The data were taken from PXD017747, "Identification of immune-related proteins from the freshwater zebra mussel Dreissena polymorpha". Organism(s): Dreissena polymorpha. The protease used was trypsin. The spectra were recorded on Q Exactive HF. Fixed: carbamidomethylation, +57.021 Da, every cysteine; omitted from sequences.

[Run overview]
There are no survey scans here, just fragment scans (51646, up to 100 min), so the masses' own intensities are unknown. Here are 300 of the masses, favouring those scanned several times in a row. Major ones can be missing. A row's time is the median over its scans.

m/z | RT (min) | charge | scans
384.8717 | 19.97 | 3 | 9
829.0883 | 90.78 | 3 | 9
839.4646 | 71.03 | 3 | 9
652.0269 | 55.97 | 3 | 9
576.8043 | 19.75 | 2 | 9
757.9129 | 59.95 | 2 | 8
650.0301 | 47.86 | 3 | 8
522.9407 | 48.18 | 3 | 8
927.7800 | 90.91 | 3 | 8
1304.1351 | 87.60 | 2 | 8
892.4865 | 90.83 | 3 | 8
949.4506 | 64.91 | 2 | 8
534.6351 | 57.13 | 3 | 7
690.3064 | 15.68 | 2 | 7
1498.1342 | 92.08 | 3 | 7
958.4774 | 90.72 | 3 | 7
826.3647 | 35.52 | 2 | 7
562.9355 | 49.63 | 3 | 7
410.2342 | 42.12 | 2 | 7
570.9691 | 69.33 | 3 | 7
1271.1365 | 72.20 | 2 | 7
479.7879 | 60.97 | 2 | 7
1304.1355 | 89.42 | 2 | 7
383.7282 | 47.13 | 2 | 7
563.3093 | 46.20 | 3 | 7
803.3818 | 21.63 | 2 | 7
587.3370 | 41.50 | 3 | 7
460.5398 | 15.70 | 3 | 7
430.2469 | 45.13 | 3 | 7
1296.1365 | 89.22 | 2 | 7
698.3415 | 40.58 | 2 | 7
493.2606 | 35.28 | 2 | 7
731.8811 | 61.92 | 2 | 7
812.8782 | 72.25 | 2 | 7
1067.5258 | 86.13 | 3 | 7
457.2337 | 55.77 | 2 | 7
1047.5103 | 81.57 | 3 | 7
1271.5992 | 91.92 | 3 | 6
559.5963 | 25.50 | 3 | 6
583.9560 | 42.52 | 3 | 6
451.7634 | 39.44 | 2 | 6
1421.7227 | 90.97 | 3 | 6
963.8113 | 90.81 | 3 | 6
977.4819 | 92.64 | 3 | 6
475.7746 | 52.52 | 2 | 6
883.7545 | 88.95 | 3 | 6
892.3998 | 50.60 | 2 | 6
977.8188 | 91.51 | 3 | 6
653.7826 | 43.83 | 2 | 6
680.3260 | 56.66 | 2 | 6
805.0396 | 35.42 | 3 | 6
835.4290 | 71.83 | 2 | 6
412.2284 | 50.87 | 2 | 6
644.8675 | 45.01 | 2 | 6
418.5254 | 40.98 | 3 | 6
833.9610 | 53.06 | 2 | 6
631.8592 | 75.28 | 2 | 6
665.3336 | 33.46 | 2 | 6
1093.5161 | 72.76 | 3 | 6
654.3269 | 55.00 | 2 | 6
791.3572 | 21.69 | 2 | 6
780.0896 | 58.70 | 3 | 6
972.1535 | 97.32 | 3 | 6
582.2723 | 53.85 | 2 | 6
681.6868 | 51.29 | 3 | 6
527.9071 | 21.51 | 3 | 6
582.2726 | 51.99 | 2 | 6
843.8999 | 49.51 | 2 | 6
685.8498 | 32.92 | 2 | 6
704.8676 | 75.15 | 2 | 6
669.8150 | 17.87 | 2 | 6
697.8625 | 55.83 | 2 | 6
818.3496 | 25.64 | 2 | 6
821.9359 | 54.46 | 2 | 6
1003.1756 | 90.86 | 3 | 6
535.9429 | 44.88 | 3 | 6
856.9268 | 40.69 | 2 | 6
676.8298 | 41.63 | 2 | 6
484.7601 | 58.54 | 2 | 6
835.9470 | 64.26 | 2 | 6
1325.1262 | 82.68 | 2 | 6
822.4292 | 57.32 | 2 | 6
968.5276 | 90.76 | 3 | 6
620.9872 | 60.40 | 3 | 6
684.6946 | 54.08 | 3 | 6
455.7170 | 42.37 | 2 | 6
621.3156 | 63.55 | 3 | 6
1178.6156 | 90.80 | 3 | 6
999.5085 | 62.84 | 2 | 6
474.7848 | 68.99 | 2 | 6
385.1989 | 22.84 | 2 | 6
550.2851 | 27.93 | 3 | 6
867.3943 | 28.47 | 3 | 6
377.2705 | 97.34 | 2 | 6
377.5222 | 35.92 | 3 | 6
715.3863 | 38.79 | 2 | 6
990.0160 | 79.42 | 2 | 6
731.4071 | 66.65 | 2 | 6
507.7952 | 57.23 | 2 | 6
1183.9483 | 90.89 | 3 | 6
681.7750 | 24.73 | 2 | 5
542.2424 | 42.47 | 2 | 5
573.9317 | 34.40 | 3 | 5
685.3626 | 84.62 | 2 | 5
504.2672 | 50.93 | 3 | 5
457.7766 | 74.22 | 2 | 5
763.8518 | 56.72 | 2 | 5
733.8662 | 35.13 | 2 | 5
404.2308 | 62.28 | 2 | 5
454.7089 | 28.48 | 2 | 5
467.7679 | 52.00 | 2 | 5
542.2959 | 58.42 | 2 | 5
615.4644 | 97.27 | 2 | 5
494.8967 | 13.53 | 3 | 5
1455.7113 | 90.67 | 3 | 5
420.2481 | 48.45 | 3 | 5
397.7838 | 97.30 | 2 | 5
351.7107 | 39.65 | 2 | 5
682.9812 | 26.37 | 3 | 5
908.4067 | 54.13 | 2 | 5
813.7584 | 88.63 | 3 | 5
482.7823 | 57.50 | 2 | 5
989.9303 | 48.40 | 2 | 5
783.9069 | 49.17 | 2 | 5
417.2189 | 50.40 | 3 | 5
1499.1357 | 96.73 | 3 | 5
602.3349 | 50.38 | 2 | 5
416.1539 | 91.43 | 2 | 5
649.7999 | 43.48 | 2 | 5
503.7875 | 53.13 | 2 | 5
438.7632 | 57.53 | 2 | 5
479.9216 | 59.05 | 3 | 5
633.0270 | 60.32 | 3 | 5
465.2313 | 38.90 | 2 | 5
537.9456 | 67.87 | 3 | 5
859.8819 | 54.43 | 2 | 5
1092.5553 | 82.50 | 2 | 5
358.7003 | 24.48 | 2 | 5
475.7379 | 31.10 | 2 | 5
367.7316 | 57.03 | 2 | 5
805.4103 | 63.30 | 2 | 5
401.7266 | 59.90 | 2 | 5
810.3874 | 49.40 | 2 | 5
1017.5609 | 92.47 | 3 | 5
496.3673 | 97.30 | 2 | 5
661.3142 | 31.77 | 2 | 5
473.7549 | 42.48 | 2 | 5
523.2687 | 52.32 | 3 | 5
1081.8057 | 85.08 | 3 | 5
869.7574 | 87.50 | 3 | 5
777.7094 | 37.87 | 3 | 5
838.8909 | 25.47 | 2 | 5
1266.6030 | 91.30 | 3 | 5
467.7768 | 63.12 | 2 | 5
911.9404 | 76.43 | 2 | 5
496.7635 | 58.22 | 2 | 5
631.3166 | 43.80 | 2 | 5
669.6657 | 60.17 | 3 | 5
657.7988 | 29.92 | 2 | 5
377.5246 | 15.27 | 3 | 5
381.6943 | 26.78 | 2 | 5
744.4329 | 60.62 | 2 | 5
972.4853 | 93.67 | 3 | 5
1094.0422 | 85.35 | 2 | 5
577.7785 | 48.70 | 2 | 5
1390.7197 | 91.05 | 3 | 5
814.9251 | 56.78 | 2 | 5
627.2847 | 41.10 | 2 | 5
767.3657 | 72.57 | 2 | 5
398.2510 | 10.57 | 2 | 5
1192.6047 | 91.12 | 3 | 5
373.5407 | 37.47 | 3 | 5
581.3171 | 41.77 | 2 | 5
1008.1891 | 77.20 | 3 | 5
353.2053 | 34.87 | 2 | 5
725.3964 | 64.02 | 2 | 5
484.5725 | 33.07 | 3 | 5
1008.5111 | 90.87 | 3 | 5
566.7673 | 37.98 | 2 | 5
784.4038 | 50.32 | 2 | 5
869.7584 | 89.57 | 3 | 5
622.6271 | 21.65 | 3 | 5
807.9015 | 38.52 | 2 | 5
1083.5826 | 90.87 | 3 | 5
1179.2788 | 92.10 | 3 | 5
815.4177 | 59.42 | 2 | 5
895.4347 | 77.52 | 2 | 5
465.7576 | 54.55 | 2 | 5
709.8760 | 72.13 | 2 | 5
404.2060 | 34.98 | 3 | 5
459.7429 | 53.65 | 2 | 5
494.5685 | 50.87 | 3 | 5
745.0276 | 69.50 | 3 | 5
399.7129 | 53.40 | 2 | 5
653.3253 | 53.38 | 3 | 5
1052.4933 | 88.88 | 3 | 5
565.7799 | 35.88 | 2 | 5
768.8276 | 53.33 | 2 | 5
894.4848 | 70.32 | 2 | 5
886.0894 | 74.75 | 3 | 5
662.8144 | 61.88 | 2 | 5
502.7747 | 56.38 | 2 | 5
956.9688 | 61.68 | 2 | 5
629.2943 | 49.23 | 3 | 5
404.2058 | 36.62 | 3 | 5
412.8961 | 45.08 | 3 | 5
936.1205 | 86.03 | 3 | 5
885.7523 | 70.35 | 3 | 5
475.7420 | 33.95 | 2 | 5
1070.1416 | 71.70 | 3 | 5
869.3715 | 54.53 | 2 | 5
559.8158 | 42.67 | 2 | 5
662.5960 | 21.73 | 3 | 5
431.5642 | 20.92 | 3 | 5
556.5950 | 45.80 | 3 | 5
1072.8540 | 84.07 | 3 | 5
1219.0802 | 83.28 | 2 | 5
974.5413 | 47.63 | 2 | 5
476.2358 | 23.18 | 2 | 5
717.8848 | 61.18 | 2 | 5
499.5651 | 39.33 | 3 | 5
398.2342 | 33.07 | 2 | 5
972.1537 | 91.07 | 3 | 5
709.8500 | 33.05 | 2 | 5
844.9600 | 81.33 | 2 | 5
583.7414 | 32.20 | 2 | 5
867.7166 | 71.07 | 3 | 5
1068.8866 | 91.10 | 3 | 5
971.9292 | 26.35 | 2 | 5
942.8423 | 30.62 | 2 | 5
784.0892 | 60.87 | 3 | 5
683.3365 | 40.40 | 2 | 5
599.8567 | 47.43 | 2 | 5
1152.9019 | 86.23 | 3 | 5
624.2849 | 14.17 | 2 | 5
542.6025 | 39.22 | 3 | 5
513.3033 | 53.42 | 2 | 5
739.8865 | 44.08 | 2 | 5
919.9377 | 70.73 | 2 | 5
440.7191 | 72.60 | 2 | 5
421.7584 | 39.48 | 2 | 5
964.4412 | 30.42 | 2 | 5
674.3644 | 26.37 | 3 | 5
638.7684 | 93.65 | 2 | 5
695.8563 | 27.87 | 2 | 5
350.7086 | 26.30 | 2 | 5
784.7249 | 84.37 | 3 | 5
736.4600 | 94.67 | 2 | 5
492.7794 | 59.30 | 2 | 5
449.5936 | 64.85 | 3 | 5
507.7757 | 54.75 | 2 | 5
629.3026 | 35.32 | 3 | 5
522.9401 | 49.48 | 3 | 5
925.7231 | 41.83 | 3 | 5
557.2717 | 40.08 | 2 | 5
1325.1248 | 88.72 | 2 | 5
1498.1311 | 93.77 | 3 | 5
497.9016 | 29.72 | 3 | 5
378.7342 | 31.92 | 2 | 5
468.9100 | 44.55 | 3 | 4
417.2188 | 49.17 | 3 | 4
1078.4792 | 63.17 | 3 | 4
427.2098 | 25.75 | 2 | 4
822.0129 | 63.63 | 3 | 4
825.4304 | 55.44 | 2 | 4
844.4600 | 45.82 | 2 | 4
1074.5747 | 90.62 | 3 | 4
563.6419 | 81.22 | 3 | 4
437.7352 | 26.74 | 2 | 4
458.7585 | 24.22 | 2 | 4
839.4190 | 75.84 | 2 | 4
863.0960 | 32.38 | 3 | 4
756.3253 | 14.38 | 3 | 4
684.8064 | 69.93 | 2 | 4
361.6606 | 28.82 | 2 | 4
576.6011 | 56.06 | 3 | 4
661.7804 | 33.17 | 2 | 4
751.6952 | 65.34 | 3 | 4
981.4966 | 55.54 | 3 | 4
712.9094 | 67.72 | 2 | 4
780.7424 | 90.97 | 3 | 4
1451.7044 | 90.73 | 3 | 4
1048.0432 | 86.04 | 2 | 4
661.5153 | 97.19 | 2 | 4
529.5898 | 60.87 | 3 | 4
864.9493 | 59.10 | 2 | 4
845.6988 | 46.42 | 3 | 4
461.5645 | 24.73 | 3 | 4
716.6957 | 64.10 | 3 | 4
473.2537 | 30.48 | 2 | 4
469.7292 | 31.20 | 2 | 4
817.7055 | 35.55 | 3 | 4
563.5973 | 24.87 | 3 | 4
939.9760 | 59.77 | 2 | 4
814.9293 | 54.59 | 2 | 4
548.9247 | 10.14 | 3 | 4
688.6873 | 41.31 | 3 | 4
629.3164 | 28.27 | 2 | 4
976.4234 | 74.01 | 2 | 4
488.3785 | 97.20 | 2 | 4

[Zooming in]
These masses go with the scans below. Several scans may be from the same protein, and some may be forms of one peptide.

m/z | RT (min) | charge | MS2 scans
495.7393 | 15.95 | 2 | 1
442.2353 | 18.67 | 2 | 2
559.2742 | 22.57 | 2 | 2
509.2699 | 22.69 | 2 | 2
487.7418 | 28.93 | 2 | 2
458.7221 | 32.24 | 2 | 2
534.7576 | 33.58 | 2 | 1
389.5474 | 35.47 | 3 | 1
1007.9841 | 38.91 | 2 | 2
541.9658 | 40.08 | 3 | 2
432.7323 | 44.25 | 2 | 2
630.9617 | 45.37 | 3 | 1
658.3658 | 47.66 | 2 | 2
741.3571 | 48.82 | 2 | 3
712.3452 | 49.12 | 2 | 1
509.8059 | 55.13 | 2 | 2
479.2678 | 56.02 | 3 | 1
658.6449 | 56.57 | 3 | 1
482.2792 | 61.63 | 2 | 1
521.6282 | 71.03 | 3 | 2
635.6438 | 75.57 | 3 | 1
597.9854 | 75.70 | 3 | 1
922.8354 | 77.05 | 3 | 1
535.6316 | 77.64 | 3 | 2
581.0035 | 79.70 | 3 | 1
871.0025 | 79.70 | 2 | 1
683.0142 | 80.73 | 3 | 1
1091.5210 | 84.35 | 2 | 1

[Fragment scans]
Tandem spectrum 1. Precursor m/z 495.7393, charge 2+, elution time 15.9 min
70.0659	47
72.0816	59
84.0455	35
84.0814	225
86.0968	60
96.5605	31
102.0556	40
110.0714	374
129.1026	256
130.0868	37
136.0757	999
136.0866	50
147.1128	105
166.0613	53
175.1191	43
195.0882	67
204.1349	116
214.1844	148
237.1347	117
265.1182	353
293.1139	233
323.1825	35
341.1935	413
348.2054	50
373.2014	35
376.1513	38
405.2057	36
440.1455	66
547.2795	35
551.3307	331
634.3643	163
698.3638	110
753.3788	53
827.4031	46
Assignments:
y1 +K	147.1128
y2 +G	204.1349
y3 +H	341.1935
y5 +PI	551.3307
y6 +M[+15.9949]	698.3638
y7 +E	827.4031
b2 +YE	293.1139
b3 +M[+15.9949]	440.1455
y1-H2O	129.1026
y1-NH3	130.0868
y3-H2O	323.1825
y6-CH4SO	634.3643
y7-H2O++	405.2057
b3-CH4SO	376.1513
a2	265.1182
int HG	195.0882
int PIH	348.2054
Imm-P	70.0659
Imm-E-H2O	84.0455
Imm-K-NH3	84.0814
Imm-L/I	86.0968
Imm-E	102.0556
Imm-H	110.0714
Imm-Y	136.0757
Leading candidate: YEM[+15.9949]PIHGK
Reliability: 99%
Source protein: NTR domain-containing protein (DPMN_128611, A0A9D4JWL6)

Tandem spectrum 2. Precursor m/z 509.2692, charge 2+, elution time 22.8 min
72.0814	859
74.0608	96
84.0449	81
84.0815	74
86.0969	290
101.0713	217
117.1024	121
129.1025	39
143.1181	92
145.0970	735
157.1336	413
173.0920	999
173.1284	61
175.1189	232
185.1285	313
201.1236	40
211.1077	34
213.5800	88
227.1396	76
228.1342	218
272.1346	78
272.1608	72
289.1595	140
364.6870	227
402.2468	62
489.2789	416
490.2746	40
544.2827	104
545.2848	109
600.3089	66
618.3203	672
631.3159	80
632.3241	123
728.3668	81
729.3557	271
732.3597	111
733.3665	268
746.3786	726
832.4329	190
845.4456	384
Assignments:
y1 +R	175.1189
y2 +N	289.1595
y3 +I	402.2468
y4 +S	489.2789
y5 +E	618.3203
y6 +Q	746.3786
y7 +V	845.4456
b2 +TA	173.0920
b3 +V	272.1608
y2-NH3	272.1346
y5-H2O	600.3089
y6-H2O	728.3668
y6-NH3	729.3557
y6-H2O++	364.6870
a1	74.0608
a2	145.0970
int SI-CO	173.1284
int SI	201.1236
int VQ	228.1342
Imm-V	72.0814
Imm-E-H2O	84.0449
Imm-L/I	86.0969
Imm-Q	101.0713
Leading candidate: TAVQESINR
Reliability: 99%
Source protein: NTR domain-containing protein (DPMN_128611, A0A9D4JWL6)

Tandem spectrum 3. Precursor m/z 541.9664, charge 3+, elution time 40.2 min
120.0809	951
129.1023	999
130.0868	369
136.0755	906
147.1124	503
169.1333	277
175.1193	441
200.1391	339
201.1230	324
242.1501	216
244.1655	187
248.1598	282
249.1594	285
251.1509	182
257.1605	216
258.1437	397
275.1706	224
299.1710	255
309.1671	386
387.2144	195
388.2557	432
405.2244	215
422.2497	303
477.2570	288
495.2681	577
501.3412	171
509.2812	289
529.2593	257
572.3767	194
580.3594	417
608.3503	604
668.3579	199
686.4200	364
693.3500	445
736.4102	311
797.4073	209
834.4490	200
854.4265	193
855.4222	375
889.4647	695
Assignments:
y1 +K	147.1124
y2 +Q	275.1706
y3 +L	388.2557
y4 +L	501.3412
y5 +A	572.3767
y6 +N	686.4200
b2 +HK[+43.0058]	309.1671
b3 +I	422.2497
b4 +S	509.2812
b5 +V	608.3503
b7++ +NS	405.2244
y1-H2O	129.1023
y1-NH3	130.0868
y2-H2O	257.1605
y2-NH3	258.1437
a5	580.3594
int NAL	299.1710
Leading candidate: HK[+43.0058]ISVNSENALLQK
Reliability: 70%
Runners-up: [+43.0058]-HKISVNSENALLQK, 20%
The doubt is over which residue is modified.
Source protein: NTR domain-containing protein (DPMN_128611, A0A9D4JWL6)

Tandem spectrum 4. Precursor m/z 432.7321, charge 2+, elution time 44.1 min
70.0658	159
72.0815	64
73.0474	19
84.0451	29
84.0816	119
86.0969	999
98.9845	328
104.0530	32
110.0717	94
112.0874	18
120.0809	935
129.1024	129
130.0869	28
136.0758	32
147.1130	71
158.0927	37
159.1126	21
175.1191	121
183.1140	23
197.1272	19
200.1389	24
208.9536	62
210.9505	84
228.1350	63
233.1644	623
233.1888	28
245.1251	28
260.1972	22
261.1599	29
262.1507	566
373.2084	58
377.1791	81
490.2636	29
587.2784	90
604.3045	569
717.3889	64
Assignments:
y1 +R	175.1191
y3 +SD	377.1791
y4 +L	490.2636
y5 +N	604.3045
y6 +L	717.3889
b2 +FL	261.1599
y1-NH3	158.0927
y5-NH3	587.2784
a2	233.1644
int LN-CO	200.1389
int LN	228.1350
Imm-L/I	86.0969
Imm-R-NH3	112.0874
Imm-F	120.0809
Leading candidate: FLNLSDR
Reliability: 90%
Runners-up: FLNLDSR, 10%
The order of two neighbouring residues is in doubt.
Source protein: VLRF1 domain-containing protein (DPMN_062728, A0A9D4CA16)

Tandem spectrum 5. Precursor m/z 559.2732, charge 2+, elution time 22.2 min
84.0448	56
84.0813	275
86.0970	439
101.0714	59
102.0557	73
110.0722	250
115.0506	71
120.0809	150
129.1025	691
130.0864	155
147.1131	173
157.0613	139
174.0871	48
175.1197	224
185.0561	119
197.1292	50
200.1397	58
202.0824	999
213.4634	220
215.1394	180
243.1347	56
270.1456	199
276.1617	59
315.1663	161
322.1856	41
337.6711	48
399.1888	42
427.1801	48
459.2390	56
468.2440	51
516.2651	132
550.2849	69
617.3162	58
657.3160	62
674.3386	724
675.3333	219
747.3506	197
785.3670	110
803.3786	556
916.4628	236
Assignments:
y1 +R	175.1197
y2 +F	322.1856
y3 +H	459.2390
y4 +G	516.2651
y5 +T	617.3162
y6 +G	674.3386
y6++	337.6711
y7 +E	803.3786
y8 +L	916.4628
b2 +SN	202.0824
b3 +L	315.1663
y6-NH3	657.3160
y7-H2O	785.3670
b2-NH3	185.0561
b4-NH3	427.1801
a2	174.0871
int LE-CO	215.1394
int LE	243.1347
Imm-E-H2O	84.0448
Imm-L/I	86.0970
Imm-E	102.0557
Imm-H	110.0722
Imm-F	120.0809
Leading candidate: SNLEGTGHFR
Reliability: 99%
Source protein: NTR domain-containing protein (DPMN_128611, A0A9D4JWL6)

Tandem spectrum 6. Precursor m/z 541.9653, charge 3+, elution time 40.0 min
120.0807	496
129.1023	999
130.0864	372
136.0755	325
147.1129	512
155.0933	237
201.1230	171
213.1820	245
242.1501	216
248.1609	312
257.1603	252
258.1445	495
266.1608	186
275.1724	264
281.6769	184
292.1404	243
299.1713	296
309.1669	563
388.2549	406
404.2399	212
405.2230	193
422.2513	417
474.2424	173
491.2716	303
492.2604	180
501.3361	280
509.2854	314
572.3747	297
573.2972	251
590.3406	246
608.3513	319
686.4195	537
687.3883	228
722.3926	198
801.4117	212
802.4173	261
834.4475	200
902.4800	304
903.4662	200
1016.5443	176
Assignments:
y1 +K	147.1129
y2 +Q	275.1724
y3 +L	388.2549
y4 +L	501.3361
y5 +A	572.3747
y6 +N	686.4195
y8 +SE	902.4800
y9 +N	1016.5443
b2 +HK[+43.0058]	309.1669
b3 +I	422.2513
b4 +S	509.2854
b5 +V	608.3513
b6 +N	722.3926
b7++ +S	405.2230
y1-H2O	129.1023
y1-NH3	130.0864
y2-H2O	257.1603
y2-NH3	258.1445
b2-NH3	292.1404
b3-H2O	404.2399
b4-H2O	491.2716
b4-NH3	492.2604
b5-H2O	590.3406
int IS	201.1230
int LQ	242.1501
int NAL	299.1713
Leading candidate: HK[+43.0058]ISVNSENALLQK
Reliability: 85%
Source protein: NTR domain-containing protein (DPMN_128611, A0A9D4JWL6)

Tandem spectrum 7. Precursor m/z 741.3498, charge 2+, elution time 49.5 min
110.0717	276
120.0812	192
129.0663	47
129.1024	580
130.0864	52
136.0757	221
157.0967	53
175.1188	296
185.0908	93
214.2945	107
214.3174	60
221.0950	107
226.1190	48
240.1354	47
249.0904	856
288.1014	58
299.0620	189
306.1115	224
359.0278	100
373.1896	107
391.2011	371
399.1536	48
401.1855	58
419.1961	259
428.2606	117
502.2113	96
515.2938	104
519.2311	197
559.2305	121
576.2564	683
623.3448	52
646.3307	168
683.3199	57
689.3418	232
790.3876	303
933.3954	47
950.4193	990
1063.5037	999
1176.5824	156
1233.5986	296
Assignments:
y1 +R	175.1188
y4 +PSC	519.2311
y5 +G	576.2564
y6 +I	689.3418
y7 +T	790.3876
y8 +C	950.4193
y9 +I	1063.5037
y10 +I	1176.5824
y11 +G	1233.5986
b2 +M[+15.9949]T	249.0904
b3 +G	306.1115
b4 +I	419.1961
y4-NH3	502.2113
y5-NH3	559.2305
y8-NH3	933.3954
b2-CH4SO	185.0908
b3-H2O	288.1014
b4-H2O	401.1855
a2	221.0950
a4	391.2011
Leading candidate: M[+15.9949]TGIICTIGPSCR
Reliability: 99%
Source protein: Pyruvate kinase (DPMN_181123, A0A9D4I507)

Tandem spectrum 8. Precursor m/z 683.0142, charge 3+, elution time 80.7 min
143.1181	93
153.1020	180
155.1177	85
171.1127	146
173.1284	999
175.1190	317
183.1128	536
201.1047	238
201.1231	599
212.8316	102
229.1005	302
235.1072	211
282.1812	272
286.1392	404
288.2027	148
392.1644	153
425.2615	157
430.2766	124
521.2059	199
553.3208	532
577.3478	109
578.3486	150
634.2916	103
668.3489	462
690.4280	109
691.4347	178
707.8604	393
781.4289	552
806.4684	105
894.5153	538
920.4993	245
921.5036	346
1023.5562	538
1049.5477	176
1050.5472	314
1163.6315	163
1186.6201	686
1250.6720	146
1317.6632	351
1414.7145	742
Assignments:
y1 +R	175.1190
y2 +I	288.2027
y3 +H	425.2615
y4 +Q	553.3208
y5 +D	668.3489
y6 +L	781.4289
y7 +L	894.5153
y8 +E	1023.5562
y9 +Y	1186.6201
y10 +M	1317.6632
y11 +P	1414.7145
y11++	707.8604
b2 +VT	201.1231
b2-H2O	183.1128
b3-H2O	282.1812
a2	173.1284
int VA-CO	143.1181
int VA	171.1127
int PM-CO	201.1047
int PM	229.1005
int VAD	286.1392
int PMY	392.1644
int PMYE	521.2059
int PMYEL	634.2916
Leading candidate: VTVADFPMYELLDQHIR
Reliability: 99%
Source protein: glutathione transferase (DPMN_000426, A0A9D4MI44)

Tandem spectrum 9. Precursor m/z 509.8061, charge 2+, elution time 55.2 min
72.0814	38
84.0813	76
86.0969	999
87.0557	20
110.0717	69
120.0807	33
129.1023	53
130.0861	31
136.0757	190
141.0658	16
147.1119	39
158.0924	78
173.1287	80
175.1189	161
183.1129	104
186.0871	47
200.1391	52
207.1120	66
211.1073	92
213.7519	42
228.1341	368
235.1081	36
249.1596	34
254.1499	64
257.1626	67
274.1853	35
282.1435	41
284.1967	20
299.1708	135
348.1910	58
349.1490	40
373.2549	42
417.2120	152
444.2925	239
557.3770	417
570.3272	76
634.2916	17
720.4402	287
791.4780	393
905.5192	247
Assignments:
y1 +R	175.1189
y2 +V	274.1853
y3 +V	373.2549
y4 +A	444.2925
y5 +L	557.3770
y6 +Y	720.4402
y7 +A	791.4780
y8 +N	905.5192
b2 +IN	228.1341
b3 +A	299.1708
y1-NH3	158.0924
y2-NH3	257.1626
b2-NH3	211.1073
b3-NH3	282.1435
a2	200.1391
int NA	186.0871
int AY-CO	207.1120
int AY	235.1081
int LAV	284.1967
int AYL	348.1910
int NAY	349.1490
Imm-V	72.0814
Imm-L/I	86.0969
Imm-N	87.0557
Imm-Y	136.0757
Leading candidate: INAYLAVVR
Reliability: 99%
Source protein: Vitellogenin domain-containing protein (DPMN_105049, A0A9D4HE65)

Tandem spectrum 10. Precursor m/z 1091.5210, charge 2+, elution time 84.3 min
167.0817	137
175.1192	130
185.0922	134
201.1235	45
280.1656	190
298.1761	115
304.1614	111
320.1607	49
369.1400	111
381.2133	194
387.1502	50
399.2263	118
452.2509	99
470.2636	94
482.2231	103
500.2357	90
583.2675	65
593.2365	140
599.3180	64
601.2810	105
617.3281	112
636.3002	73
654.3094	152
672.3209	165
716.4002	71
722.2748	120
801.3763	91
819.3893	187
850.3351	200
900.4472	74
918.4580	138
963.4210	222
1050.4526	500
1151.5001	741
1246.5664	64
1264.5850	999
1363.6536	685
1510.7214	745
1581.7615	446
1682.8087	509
Assignments:
y1 +R	175.1192
y2 +E	304.1614
y4 +CE	593.2365
y5 +E	722.2748
y6 +Q	850.3351
y7 +L	963.4210
y8 +S	1050.4526
y9 +T	1151.5001
y10 +L	1264.5850
y11 +V	1363.6536
y12 +F	1510.7214
y13 +A	1581.7615
y14 +T	1682.8087
b4	387.1502
b5 +L	500.2357
b6 +T	601.2810
b7 +A	672.3209
b8 +F	819.3893
b9 +V	918.4580
y10-H2O	1246.5664
b4-H2O	369.1400
b5-H2O	482.2231
b6-H2O	583.2675
b7-H2O	654.3094
b8-H2O	801.3763
b9-H2O	900.4472
int PS-H2O	167.0817
int PS	185.0922
int SL	201.1235
int PSL-H2O	280.1656
int PSL	298.1761
int TAF	320.1607
int PSLT	399.2263
int PSLTA	470.2636
int PSLTAF	617.3281
Leading candidate: SDPSLTAFVLTSLQECEER
Reliability: 99%
Source protein: NTR domain-containing protein (DPMN_128611, A0A9D4JWL6)

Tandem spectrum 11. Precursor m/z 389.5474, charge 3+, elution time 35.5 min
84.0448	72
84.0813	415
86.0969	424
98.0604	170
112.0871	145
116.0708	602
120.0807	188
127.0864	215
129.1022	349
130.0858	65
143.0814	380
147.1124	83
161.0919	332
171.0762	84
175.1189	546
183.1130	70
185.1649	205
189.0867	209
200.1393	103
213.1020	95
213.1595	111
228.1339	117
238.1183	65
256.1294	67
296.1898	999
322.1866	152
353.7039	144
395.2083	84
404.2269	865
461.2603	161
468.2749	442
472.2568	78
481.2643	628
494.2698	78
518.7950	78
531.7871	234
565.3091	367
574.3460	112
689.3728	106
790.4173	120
Assignments:
y1 +R	175.1189
y4++ +IFR	296.1898
y5++ +D	353.7039
y6++ +T	404.2269
b2 +ST	189.0867
y3-NH3	461.2603
y4-NH3	574.3460
y5-NH3	689.3728
y6-NH3	790.4173
y7-NH3++	481.2643
y8-NH3++	531.7871
b2-H2O	171.0762
a2	161.0919
Imm-L/I	86.0969
Imm-R-NH3	112.0871
Imm-F	120.0807
Leading candidate: STK[+43.0058]TDIFRR
Reliability: 45%
Runners-up: [+43.0058]-STKTDIFRR, 35%
The doubt is over which residue is modified.
Source protein: NTR domain-containing protein (DPMN_128611, A0A9D4JWL6), if the peptide is right

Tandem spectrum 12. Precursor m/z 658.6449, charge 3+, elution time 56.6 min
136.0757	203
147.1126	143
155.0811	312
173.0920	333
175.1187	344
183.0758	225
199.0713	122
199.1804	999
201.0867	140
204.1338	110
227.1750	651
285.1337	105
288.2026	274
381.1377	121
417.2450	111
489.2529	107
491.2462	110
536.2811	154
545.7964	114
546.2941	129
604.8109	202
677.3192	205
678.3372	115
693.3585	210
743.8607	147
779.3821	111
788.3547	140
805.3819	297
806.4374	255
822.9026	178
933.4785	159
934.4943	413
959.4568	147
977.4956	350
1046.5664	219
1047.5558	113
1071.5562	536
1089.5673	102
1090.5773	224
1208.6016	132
Assignments:
y1 +R	175.1187
y2 +L	288.2026
y3 +E	417.2450
y4 +E	546.2941
y5 +F	693.3585
y6 +L	806.4374
y7 +Q	934.4943
y8 +H	1071.5562
y8++	536.2811
y9 +H	1208.6016
y9++	604.8109
y10++ +F	678.3372
y11++ +M	743.8607
y12++ +A	779.3821
y13++ +S	822.9026
b2 +EA	201.0867
b2-H2O	183.0758
a2	173.0920
int FH	285.1337
Leading candidate: EAESAMFHHQLFEELR
Reliability: 99%
Source protein: Pyruvate kinase (DPMN_181123, A0A9D4I507)

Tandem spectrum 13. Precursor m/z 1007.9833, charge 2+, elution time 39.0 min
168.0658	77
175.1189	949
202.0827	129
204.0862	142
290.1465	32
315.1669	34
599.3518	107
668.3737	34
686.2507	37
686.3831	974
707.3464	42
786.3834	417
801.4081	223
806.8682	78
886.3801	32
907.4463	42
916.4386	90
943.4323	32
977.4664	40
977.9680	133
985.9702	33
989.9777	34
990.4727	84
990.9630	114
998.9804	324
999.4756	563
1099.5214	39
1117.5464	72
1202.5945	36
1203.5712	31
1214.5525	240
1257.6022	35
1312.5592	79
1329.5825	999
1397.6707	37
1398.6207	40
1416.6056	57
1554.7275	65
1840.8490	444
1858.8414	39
Compared with scan 5, the neutral mass is about 897.42 Da heavier. Recurring here: that scan's b2, b3 and y1. Shifted by that mass, divided by the ion's charge: scan 5's y6++ to 786.3834 (y14++ here).
Assignments:
y1 +R	175.1189
y2 +D	290.1465
y5 +PVL	599.3518
y6 +S	686.3831
y7 +D	801.4081
y8 +D	916.4386
y12++	707.3464
y14++ +GT	786.3834
y16++ +LE	907.4463
b2 +SN	202.0827
b3 +L	315.1669
b9	943.4323
b10 +R	1099.5214
b11 +D	1214.5525
b12 +D	1329.5825
b13 +S	1416.6056
b15++ +PV	806.8682
b17 +LD	1840.8490
y6-H2O	668.3737
y14-NH3	1554.7275
b12-NH3	1312.5592
precursor-H2O++	998.9804
precursor-NH3++	999.4756
Leading candidate: SNLEGTGHFRDDSPVLDR
Reliability: 99%
Source protein: NTR domain-containing protein (DPMN_128611, A0A9D4JWL6)

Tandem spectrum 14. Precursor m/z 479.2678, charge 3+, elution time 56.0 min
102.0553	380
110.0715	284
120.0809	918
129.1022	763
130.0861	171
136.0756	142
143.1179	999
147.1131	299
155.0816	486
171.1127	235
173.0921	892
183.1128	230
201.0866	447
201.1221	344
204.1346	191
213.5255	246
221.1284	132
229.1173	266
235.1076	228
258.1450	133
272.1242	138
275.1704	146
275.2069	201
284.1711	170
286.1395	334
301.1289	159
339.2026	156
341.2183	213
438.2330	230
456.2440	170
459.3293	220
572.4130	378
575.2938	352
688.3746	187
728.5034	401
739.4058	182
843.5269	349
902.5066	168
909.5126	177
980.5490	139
Assignments: -
Leading candidate: unassigned
Part of the spectrum fits: AEADFTLIHYAGK/3 at m/z 479.25, with y1 147.1131, b2 201.0866, y2 204.1346, b3 272.1242, y3 275.1704, y4 438.2330, y5 575.2938, y6 688.3746, y8 902.5066

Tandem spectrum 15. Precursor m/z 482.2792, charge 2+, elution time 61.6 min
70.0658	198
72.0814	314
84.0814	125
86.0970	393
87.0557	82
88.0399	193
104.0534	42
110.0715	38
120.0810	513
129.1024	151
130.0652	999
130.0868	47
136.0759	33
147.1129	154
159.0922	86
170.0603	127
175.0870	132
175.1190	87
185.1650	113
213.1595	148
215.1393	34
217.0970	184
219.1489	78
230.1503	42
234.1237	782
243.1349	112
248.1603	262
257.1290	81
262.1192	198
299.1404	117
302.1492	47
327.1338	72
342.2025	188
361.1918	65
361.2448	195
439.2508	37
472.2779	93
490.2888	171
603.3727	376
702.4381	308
Assignments:
y1 +K	147.1129
y2 +T	248.1603
y3 +L	361.2448
y4 +E	490.2888
y5 +I	603.3727
y6 +V	702.4381
b2 +NF	262.1192
b3 +V	361.1918
y1-H2O	129.1024
y1-NH3	130.0868
y2-H2O	230.1503
y4-H2O	472.2779
a1	87.0557
a2	234.1237
int VI-CO	185.1650
int VI	213.1595
int LT	215.1393
int IE	243.1349
int VIE	342.2025
Imm-V	72.0814
Imm-K-NH3	84.0814
Imm-L/I	86.0970
Imm-F	120.0810
Leading candidate: NFVIELTK
Reliability: 99%
Source protein: NTR domain-containing protein (DPMN_128611, A0A9D4JWL6)

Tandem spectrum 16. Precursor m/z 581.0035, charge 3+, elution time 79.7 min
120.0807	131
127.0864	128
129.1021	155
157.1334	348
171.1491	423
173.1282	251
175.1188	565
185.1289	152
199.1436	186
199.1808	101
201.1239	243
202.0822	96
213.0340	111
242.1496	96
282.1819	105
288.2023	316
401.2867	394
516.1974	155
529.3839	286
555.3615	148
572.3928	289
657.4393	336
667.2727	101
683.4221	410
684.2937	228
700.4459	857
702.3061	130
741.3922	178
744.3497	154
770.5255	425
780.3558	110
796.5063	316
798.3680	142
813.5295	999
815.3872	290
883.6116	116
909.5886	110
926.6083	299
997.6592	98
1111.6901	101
Assignments:
y1 +R	175.1188
y2 +I	288.2023
y3 +L	401.2867
y4 +K[+43.0058]	572.3928
y5 +Q	700.4459
y6 +L	813.5295
y7 +L	926.6083
y8 +A	997.6592
y9 +N	1111.6901
b2 +IS	201.1239
b7	744.3497
b8 +A	815.3872
y4-NH3	555.3615
y5-NH3	683.4221
y6-NH3	796.5063
y7-NH3	909.5886
b3-H2O	282.1819
b8-NH3	798.3680
a2	173.1282
int AL-CO	157.1334
int AL	185.1289
int NS	202.0822
int LQ	242.1496
Leading candidate: ISVNSENALLQK[+43.0058]LIR
Reliability: 90%
Source protein: NTR domain-containing protein (DPMN_128611, A0A9D4JWL6)

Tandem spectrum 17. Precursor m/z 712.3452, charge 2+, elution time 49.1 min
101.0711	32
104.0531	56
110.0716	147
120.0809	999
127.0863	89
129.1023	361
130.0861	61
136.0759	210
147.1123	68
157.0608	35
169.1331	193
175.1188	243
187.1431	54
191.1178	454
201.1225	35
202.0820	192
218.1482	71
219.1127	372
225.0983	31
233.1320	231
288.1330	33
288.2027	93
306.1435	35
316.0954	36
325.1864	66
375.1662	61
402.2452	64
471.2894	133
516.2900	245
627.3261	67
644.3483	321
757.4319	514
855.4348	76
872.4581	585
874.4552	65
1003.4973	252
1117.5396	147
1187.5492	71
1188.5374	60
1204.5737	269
Assignments: -
Leading candidate: no confident match

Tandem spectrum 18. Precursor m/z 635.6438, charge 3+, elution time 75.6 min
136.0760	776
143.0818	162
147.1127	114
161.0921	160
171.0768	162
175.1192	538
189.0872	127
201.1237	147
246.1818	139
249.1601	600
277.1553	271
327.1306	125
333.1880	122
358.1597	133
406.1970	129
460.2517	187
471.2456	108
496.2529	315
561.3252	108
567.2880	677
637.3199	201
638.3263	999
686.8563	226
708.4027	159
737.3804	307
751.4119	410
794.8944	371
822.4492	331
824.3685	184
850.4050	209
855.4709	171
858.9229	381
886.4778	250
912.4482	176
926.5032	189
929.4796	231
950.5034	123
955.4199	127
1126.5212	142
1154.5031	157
Assignments: -
Leading candidate: no reliable match

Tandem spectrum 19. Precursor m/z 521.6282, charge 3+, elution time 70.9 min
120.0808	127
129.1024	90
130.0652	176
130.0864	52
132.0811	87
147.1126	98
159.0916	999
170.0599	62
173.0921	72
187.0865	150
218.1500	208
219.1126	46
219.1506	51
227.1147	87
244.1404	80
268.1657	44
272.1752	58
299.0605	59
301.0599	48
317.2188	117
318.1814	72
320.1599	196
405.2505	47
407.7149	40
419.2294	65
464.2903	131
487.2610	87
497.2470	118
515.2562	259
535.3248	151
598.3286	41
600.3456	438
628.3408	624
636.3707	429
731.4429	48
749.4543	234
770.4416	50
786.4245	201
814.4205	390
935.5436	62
Assignments:
y1 +K	147.1126
y2 +A	218.1500
y3 +V	317.2188
y4 +F	464.2903
y5 +A	535.3248
y5++	268.1657
y6 +T	636.3707
y7 +L	749.4543
y8 +W	935.5436
b2 +SR	244.1404
b5 +PSS	515.2562
b6 +L	628.3408
b7 +W	814.4205
b7++	407.7149
y1-H2O	129.1024
y1-NH3	130.0864
y7-H2O	731.4429
b2-NH3	227.1147
b5-H2O	497.2470
a5	487.2610
a6	600.3456
a7	786.4245
int TA	173.0921
int AF	219.1126
int AFV	318.1814
int TAF	320.1599
int TAFV	419.2294
Imm-F	120.0808
Imm-W	159.0916
Leading candidate: SRPSSLWLTAFVAK
Reliability: 99%
Source protein: NTR domain-containing protein (DPMN_128611, A0A9D4JWL6)

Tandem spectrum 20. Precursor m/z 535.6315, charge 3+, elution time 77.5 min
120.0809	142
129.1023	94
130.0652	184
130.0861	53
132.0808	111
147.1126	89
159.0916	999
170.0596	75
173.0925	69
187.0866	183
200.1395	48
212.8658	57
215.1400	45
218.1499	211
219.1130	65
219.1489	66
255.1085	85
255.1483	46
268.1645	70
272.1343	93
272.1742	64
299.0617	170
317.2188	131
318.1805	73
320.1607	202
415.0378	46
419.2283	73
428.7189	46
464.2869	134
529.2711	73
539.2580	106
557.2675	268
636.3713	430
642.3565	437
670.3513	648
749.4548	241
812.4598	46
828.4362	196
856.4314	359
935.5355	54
Assignments:
y1 +K	147.1126
y2 +A	218.1499
y3 +V	317.2188
y4 +F	464.2869
y5++ +A	268.1645
y6 +T	636.3713
y7 +L	749.4548
y8 +W	935.5355
b2 +DR	272.1343
b5 +PTS	557.2675
b6 +L	670.3513
b7 +W	856.4314
b7++	428.7189
y1-H2O	129.1023
y1-NH3	130.0861
y2-H2O	200.1395
b2-NH3	255.1085
b5-H2O	539.2580
a5	529.2711
a6	642.3565
a7	828.4362
int TA	173.0925
int LT	215.1400
int AF	219.1130
int AFV	318.1805
int TAF	320.1607
int TAFV	419.2283
Imm-F	120.0809
Imm-W	159.0916
Leading candidate: DRPTSLWLTAFVAK
Reliability: 90%
Source protein: NTR domain-containing protein (DPMN_187031, A0A9D4DN93)

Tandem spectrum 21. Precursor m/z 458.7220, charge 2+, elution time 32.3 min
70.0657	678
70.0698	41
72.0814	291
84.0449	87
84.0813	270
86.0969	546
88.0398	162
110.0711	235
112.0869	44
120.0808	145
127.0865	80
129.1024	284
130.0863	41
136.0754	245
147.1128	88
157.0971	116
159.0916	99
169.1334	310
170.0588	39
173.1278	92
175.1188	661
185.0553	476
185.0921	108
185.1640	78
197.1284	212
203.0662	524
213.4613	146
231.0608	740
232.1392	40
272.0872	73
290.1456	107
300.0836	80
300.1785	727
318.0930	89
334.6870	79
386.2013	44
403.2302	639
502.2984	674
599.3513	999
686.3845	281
Against scan 13, this peptide measures about 1098.52 Da lighter. Shared peaks include that scan's y1, y2, y5 and y6. Shifted by that mass: that scan's b12 to 231.0608 (b2 here).
Assignments:
y1 +R	175.1188
y2 +D	290.1456
y3 +L	403.2302
y4 +V	502.2984
y5 +P	599.3513
y5++	300.1785
y6 +S	686.3845
b2 +DD	231.0608
b3 +S	318.0930
y3-NH3	386.2013
y6-H2O++	334.6870
b3-H2O	300.0836
a1	88.0398
a2	203.0662
int SP-CO	157.0971
int PV-CO	169.1334
int SP	185.0921
int PV	197.1284
Imm-P	70.0657
Imm-V	72.0814
Imm-L/I	86.0969
Imm-R-NH3	112.0869
Leading candidate: DDSPVLDR
Reliability: 99%
Source protein: NTR domain-containing protein (DPMN_128611, A0A9D4JWL6)

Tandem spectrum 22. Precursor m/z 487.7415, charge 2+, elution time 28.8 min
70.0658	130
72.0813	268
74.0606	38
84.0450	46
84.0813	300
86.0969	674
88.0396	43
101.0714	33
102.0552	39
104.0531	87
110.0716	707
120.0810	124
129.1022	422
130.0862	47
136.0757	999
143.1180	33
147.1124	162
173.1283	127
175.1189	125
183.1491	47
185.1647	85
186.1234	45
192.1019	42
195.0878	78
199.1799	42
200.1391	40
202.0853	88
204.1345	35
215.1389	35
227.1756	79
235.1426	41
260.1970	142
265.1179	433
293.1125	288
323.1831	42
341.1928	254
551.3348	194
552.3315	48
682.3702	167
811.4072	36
Relative to scan 1, the neutral mass is about 16.00 Da lighter. Shared peaks include scan 1's b2, y1, y2, y3 and y5. Shifted by that mass: that scan's y6 to 682.3702, y7 to 811.4072.
Assignments:
y1 +K	147.1124
y2 +G	204.1345
y3 +H	341.1928
y5 +PI	551.3348
y6 +M	682.3702
y7 +E	811.4072
b2 +YE	293.1125
y1-H2O	129.1022
y1-NH3	130.0862
y2-H2O	186.1234
y3-H2O	323.1831
a2	265.1179
int HG	195.0878
Imm-P	70.0658
Imm-E-H2O	84.0450
Imm-K-NH3	84.0813
Imm-L/I	86.0969
Imm-E	102.0552
Imm-M	104.0531
Imm-H	110.0716
Imm-Y	136.0757
Leading candidate: YEMPIHGK
Reliability: 99%
Source protein: NTR domain-containing protein (DPMN_128611, A0A9D4JWL6)

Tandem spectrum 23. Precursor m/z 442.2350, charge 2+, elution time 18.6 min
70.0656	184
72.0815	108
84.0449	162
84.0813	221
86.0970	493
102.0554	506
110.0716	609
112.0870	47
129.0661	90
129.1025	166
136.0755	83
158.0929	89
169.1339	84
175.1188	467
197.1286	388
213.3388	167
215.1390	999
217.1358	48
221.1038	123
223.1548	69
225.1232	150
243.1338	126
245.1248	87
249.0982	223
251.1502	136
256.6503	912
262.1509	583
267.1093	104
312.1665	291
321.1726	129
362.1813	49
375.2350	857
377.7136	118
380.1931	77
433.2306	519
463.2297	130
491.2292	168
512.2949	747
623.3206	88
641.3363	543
Assignments:
y1 +R	175.1188
y2 +S	262.1509
y3 +L	375.2350
y4 +H	512.2949
y4++	256.6503
y5 +E	641.3363
y5++	321.1726
y6++ +L	377.7136
b2 +EL	243.1338
y1-NH3	158.0929
y2-NH3	245.1248
y5-H2O	623.3206
y5-H2O++	312.1665
b2-H2O	225.1232
b4-H2O	491.2292
a1	102.0554
a2	215.1390
precursor-H2O++	433.2306
int HL-CO	223.1548
int EH-H2O	249.0982
int HL	251.1502
int EH	267.1093
int LEH-H2O	362.1813
int LEH	380.1931
Imm-E-H2O	84.0449
Imm-L/I	86.0970
Imm-H	110.0716
Imm-R-NH3	112.0870
Leading candidate: ELEHLSR
Reliability: 99%
Source protein: NTR domain-containing protein (DPMN_128611, A0A9D4JWL6)

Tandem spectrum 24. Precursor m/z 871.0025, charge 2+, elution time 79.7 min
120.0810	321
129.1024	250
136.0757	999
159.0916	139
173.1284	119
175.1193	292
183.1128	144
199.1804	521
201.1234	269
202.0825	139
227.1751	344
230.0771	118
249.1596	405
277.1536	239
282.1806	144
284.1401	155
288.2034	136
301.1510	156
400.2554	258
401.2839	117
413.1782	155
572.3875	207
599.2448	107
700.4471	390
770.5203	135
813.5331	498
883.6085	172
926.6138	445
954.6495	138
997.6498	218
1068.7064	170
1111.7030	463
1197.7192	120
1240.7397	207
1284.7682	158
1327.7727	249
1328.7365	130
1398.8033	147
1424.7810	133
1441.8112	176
The same neutral mass as scan 16, at another charge and at about the same time. The peaks in common include that scan's y2, y3, y4, y5, y6, y7, y8 and y9.
Assignments:
y1 +R	175.1193
y2 +I	288.2034
y3 +L	401.2839
y4 +K[+43.0058]	572.3875
y5 +Q	700.4471
y6 +L	813.5331
y7 +L	926.6138
y8 +A	997.6498
y9 +N	1111.7030
y10 +E	1240.7397
y11 +S	1327.7727
y12 +N	1441.8112
b2 +IS	201.1234
y12-NH3	1424.7810
b2-H2O	183.1128
b3-H2O	282.1806
a2	173.1284
int LL-CO	199.1804
int NS	202.0825
int LL	227.1751
int SVN	301.1510
Leading candidate: ISVNSENALLQK[+43.0058]LIR
Reliability: 90%
Source protein: NTR domain-containing protein (DPMN_128611, A0A9D4JWL6)

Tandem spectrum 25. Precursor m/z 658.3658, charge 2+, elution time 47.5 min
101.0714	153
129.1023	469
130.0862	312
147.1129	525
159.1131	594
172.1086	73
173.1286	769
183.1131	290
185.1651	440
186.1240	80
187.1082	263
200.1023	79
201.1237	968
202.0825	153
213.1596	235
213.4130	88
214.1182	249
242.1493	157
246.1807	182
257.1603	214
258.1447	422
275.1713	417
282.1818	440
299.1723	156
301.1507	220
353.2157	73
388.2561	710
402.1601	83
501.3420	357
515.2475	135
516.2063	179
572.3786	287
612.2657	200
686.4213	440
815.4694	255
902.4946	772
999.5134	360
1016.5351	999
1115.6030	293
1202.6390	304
Compared with scan 6, the neutral mass is about 308.16 Da lighter. Recurring here: scan 6's y1, y2, y3, y4, y5, y6, y8 and y9. Shifted by that mass: scan 6's b4 to 201.1237 (b2 here).
Assignments:
y1 +K	147.1129
y2 +Q	275.1713
y3 +L	388.2561
y4 +L	501.3420
y5 +A	572.3786
y6 +N	686.4213
y7 +E	815.4694
y8 +S	902.4946
y9 +N	1016.5351
y10 +V	1115.6030
y11 +S	1202.6390
b2 +IS	201.1237
y1-H2O	129.1023
y1-NH3	130.0862
y2-H2O	257.1603
y2-NH3	258.1447
y9-NH3	999.5134
b2-H2O	183.1131
b3-H2O	282.1818
a2	173.1286
int SV-CO	159.1131
int VN-CO	186.1240
int SV	187.1082
int NS	202.0825
int VN	214.1182
int LQ	242.1493
int NAL	299.1723
int SVN	301.1507
int SENA	402.1601
Imm-Q	101.0714
Leading candidate: ISVNSENALLQK
Reliability: 99%
Source protein: NTR domain-containing protein (DPMN_128611, A0A9D4JWL6)

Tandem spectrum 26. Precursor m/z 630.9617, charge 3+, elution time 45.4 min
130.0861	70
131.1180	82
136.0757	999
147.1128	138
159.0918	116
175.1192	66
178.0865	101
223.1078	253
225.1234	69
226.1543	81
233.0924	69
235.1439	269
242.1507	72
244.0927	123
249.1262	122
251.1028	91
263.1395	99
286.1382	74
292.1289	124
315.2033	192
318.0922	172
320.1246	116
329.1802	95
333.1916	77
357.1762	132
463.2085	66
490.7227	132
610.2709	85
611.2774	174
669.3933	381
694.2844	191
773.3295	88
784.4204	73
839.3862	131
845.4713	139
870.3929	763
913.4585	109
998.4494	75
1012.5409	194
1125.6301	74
Assignments:
y1 +K	147.1128
y2 +W	333.1916
b2 +LQ	242.1507
b3 +S	329.1802
y1-NH3	130.0861
y13-NH3++	773.3295
b2-NH3	225.1234
Imm-Y	136.0757
Imm-W	159.0918
Leading candidate: LQSMYQKDDGSYAAWK
Reliability: 90%
Source protein: NTR domain-containing protein (DPMN_128611, A0A9D4JWL6)
Probably co-isolated: YSSAIGDAIVEDPKEPAK/3 at m/z 630.65, with b2 251.1028, y3 315.2033, y6 669.3933, y7 784.4204, y8 913.4585

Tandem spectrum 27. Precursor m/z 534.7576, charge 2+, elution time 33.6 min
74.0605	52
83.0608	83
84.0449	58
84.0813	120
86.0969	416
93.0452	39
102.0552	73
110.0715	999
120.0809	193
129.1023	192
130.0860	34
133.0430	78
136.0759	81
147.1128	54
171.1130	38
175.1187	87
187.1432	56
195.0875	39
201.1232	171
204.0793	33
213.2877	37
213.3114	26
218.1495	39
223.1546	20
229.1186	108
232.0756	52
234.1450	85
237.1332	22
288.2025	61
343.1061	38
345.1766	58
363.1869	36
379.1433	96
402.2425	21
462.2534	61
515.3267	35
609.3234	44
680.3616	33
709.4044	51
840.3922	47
Assignments:
y1 +K	147.1128
y2 +S	234.1450
y3 +E	363.1869
y4 +V	462.2534
y5 +F	609.3234
y6 +A	680.3616
y7 +C	840.3922
b2 +VE	229.1186
y1-H2O	129.1023
y1-NH3	130.0860
y3-H2O	345.1766
a2	201.1232
int CAF	379.1433
Imm-E-H2O	84.0449
Imm-K-NH3	84.0813
Imm-E	102.0552
Imm-F	120.0809
Imm-C(cam)	133.0430
Leading candidate: VECAFVESK
Reliability: 99%
Source protein: Malate dehydrogenase (DPMN_015917, A0A9D4S426)

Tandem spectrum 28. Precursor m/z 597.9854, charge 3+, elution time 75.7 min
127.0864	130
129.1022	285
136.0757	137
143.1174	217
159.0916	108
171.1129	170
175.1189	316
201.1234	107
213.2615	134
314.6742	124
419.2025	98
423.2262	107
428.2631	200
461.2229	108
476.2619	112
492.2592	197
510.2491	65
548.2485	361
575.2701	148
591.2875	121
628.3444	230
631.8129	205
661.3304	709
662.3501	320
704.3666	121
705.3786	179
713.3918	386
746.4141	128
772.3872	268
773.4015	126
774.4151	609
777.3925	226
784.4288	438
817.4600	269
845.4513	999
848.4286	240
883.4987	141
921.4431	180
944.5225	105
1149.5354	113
Assignments:
y1 +R	175.1189
y4 +M[+15.9949]VA	492.2592
y7 +DGI	777.3925
y8 +A	848.4286
b3 +RFD	419.2025
b4 +E	548.2485
b5 +I	661.3304
b6 +L	774.4151
b7 +A	845.4513
b7++	423.2262
b8 +V	944.5225
y4-CH4SO	428.2631
y7-CH4SO	713.3918
y8-CH4SO	784.4288
y9-CH4SO	883.4987
a6	746.4141
a7	817.4600
int AV-CO	143.1174
int AV	171.1129
Leading candidate: RFDEILAVADGIM[+15.9949]VAR
Reliability: 99%
Source protein: Pyruvate kinase (DPMN_181123, A0A9D4I507)

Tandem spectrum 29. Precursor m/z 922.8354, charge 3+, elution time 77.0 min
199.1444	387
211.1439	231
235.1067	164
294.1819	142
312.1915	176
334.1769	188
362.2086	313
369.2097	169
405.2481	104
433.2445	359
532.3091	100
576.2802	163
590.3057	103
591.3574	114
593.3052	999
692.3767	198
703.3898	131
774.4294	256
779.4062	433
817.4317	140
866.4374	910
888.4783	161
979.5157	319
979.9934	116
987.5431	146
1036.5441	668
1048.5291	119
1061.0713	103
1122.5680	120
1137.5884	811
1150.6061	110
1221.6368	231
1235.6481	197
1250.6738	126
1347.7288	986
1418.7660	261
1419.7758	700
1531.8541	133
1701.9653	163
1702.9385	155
Assignments:
y5	593.3052
y6 +V	692.3767
y7 +S	779.4062
y8 +S	866.4374
y9 +I	979.5157
y10 +G	1036.5441
y11 +T	1137.5884
y12 +I	1250.6738
y13 +P	1347.7288
y14 +A	1418.7660
y15 +L	1531.8541
y17 +GL	1701.9653
y21++	1061.0713
b2 +VV	199.1444
b3 +Y	362.2086
b4 +A	433.2445
b5 +V	532.3091
b11	1122.5680
b12 +L	1235.6481
b14 +LA	1419.7758
y5-NH3	576.2802
b10-NH3	1048.5291
a4	405.2481
int PI	211.1439
int YA	235.1067
int PIT-H2O	294.1819
int PIT	312.1915
int VYA	334.1769
int PNAHGL	590.3057
Leading candidate: VVYAVNPNAHGLLAPITGISSVPSFSR
Reliability: 99%
Source protein: Pyruvate kinase (DPMN_181123, A0A9D4I507)

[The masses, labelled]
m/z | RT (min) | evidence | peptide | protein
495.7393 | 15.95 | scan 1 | YEM[+15.9949]PIHGK | NTR domain-containing protein (A0A9D4JWL6)
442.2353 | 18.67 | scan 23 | ELEHLSR | NTR domain-containing protein (A0A9D4JWL6)
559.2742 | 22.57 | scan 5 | SNLEGTGHFR | NTR domain-containing protein (A0A9D4JWL6)
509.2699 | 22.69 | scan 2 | TAVQESINR | NTR domain-containing protein (A0A9D4JWL6)
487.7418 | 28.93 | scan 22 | YEMPIHGK | NTR domain-containing protein (A0A9D4JWL6)
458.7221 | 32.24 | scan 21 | DDSPVLDR | NTR domain-containing protein (A0A9D4JWL6)
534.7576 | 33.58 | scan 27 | VECAFVESK | Malate dehydrogenase (A0A9D4S426)
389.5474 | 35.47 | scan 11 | STK[+43.0058]TDIFRR (only a guess) | NTR domain-containing protein (A0A9D4JWL6), if the peptide is right
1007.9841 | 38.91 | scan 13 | SNLEGTGHFRDDSPVLDR | NTR domain-containing protein (A0A9D4JWL6)
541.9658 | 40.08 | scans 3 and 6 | HK[+43.0058]ISVNSENALLQK | NTR domain-containing protein (A0A9D4JWL6)
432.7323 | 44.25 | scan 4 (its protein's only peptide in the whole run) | FLNLSDR | VLRF1 domain-containing protein (A0A9D4CA16) (rests on one peptide)
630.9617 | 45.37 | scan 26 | LQSMYQKDDGSYAAWK | NTR domain-containing protein (A0A9D4JWL6)
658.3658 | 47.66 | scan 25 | ISVNSENALLQK | NTR domain-containing protein (A0A9D4JWL6)
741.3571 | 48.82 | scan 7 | M[+15.9949]TGIICTIGPSCR | Pyruvate kinase (A0A9D4I507)
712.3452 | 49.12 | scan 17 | not assigned | -
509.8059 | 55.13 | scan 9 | INAYLAVVR | Vitellogenin domain-containing protein (A0A9D4HE65)
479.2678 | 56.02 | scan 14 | not assigned | -
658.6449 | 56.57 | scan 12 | EAESAMFHHQLFEELR | Pyruvate kinase (A0A9D4I507)
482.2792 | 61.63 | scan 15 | NFVIELTK | NTR domain-containing protein (A0A9D4JWL6)
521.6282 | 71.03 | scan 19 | SRPSSLWLTAFVAK | NTR domain-containing protein (A0A9D4JWL6)
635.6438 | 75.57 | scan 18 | not assigned | -
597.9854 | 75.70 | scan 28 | RFDEILAVADGIM[+15.9949]VAR | Pyruvate kinase (A0A9D4I507)
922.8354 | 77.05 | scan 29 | VVYAVNPNAHGLLAPITGISSVPSFSR | Pyruvate kinase (A0A9D4I507)
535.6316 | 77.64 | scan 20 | DRPTSLWLTAFVAK | NTR domain-containing protein (A0A9D4DN93)
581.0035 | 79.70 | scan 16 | ISVNSENALLQK[+43.0058]LIR | NTR domain-containing protein (A0A9D4JWL6)
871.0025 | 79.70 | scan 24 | ISVNSENALLQK[+43.0058]LIR | NTR domain-containing protein (A0A9D4JWL6)
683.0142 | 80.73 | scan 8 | VTVADFPMYELLDQHIR | glutathione transferase (A0A9D4MI44)
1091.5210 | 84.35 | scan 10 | SDPSLTAFVLTSLQECEER | NTR domain-containing protein (A0A9D4JWL6)

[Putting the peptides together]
- Scans 1, 2, 3, 5, 6, 10, 13, 15, 16, 19, 21, 22, 23, 24, 25 and 26: 13 peptides of NTR domain-containing protein (DPMN_128611, A0A9D4JWL6). These scans cover residues 550-579, 607-624, 637-664, 705-711, 804-820, 970-977 and 1215-1222 of its 1228 residues. Scan 11 may belong here too.
- Scans 7, 12, 28 and 29: 4 peptides of Pyruvate kinase (DPMN_181123, A0A9D4I507). These scans cover residues 100-112, 331-346, 436-451 and 579-605 of its 630 residues.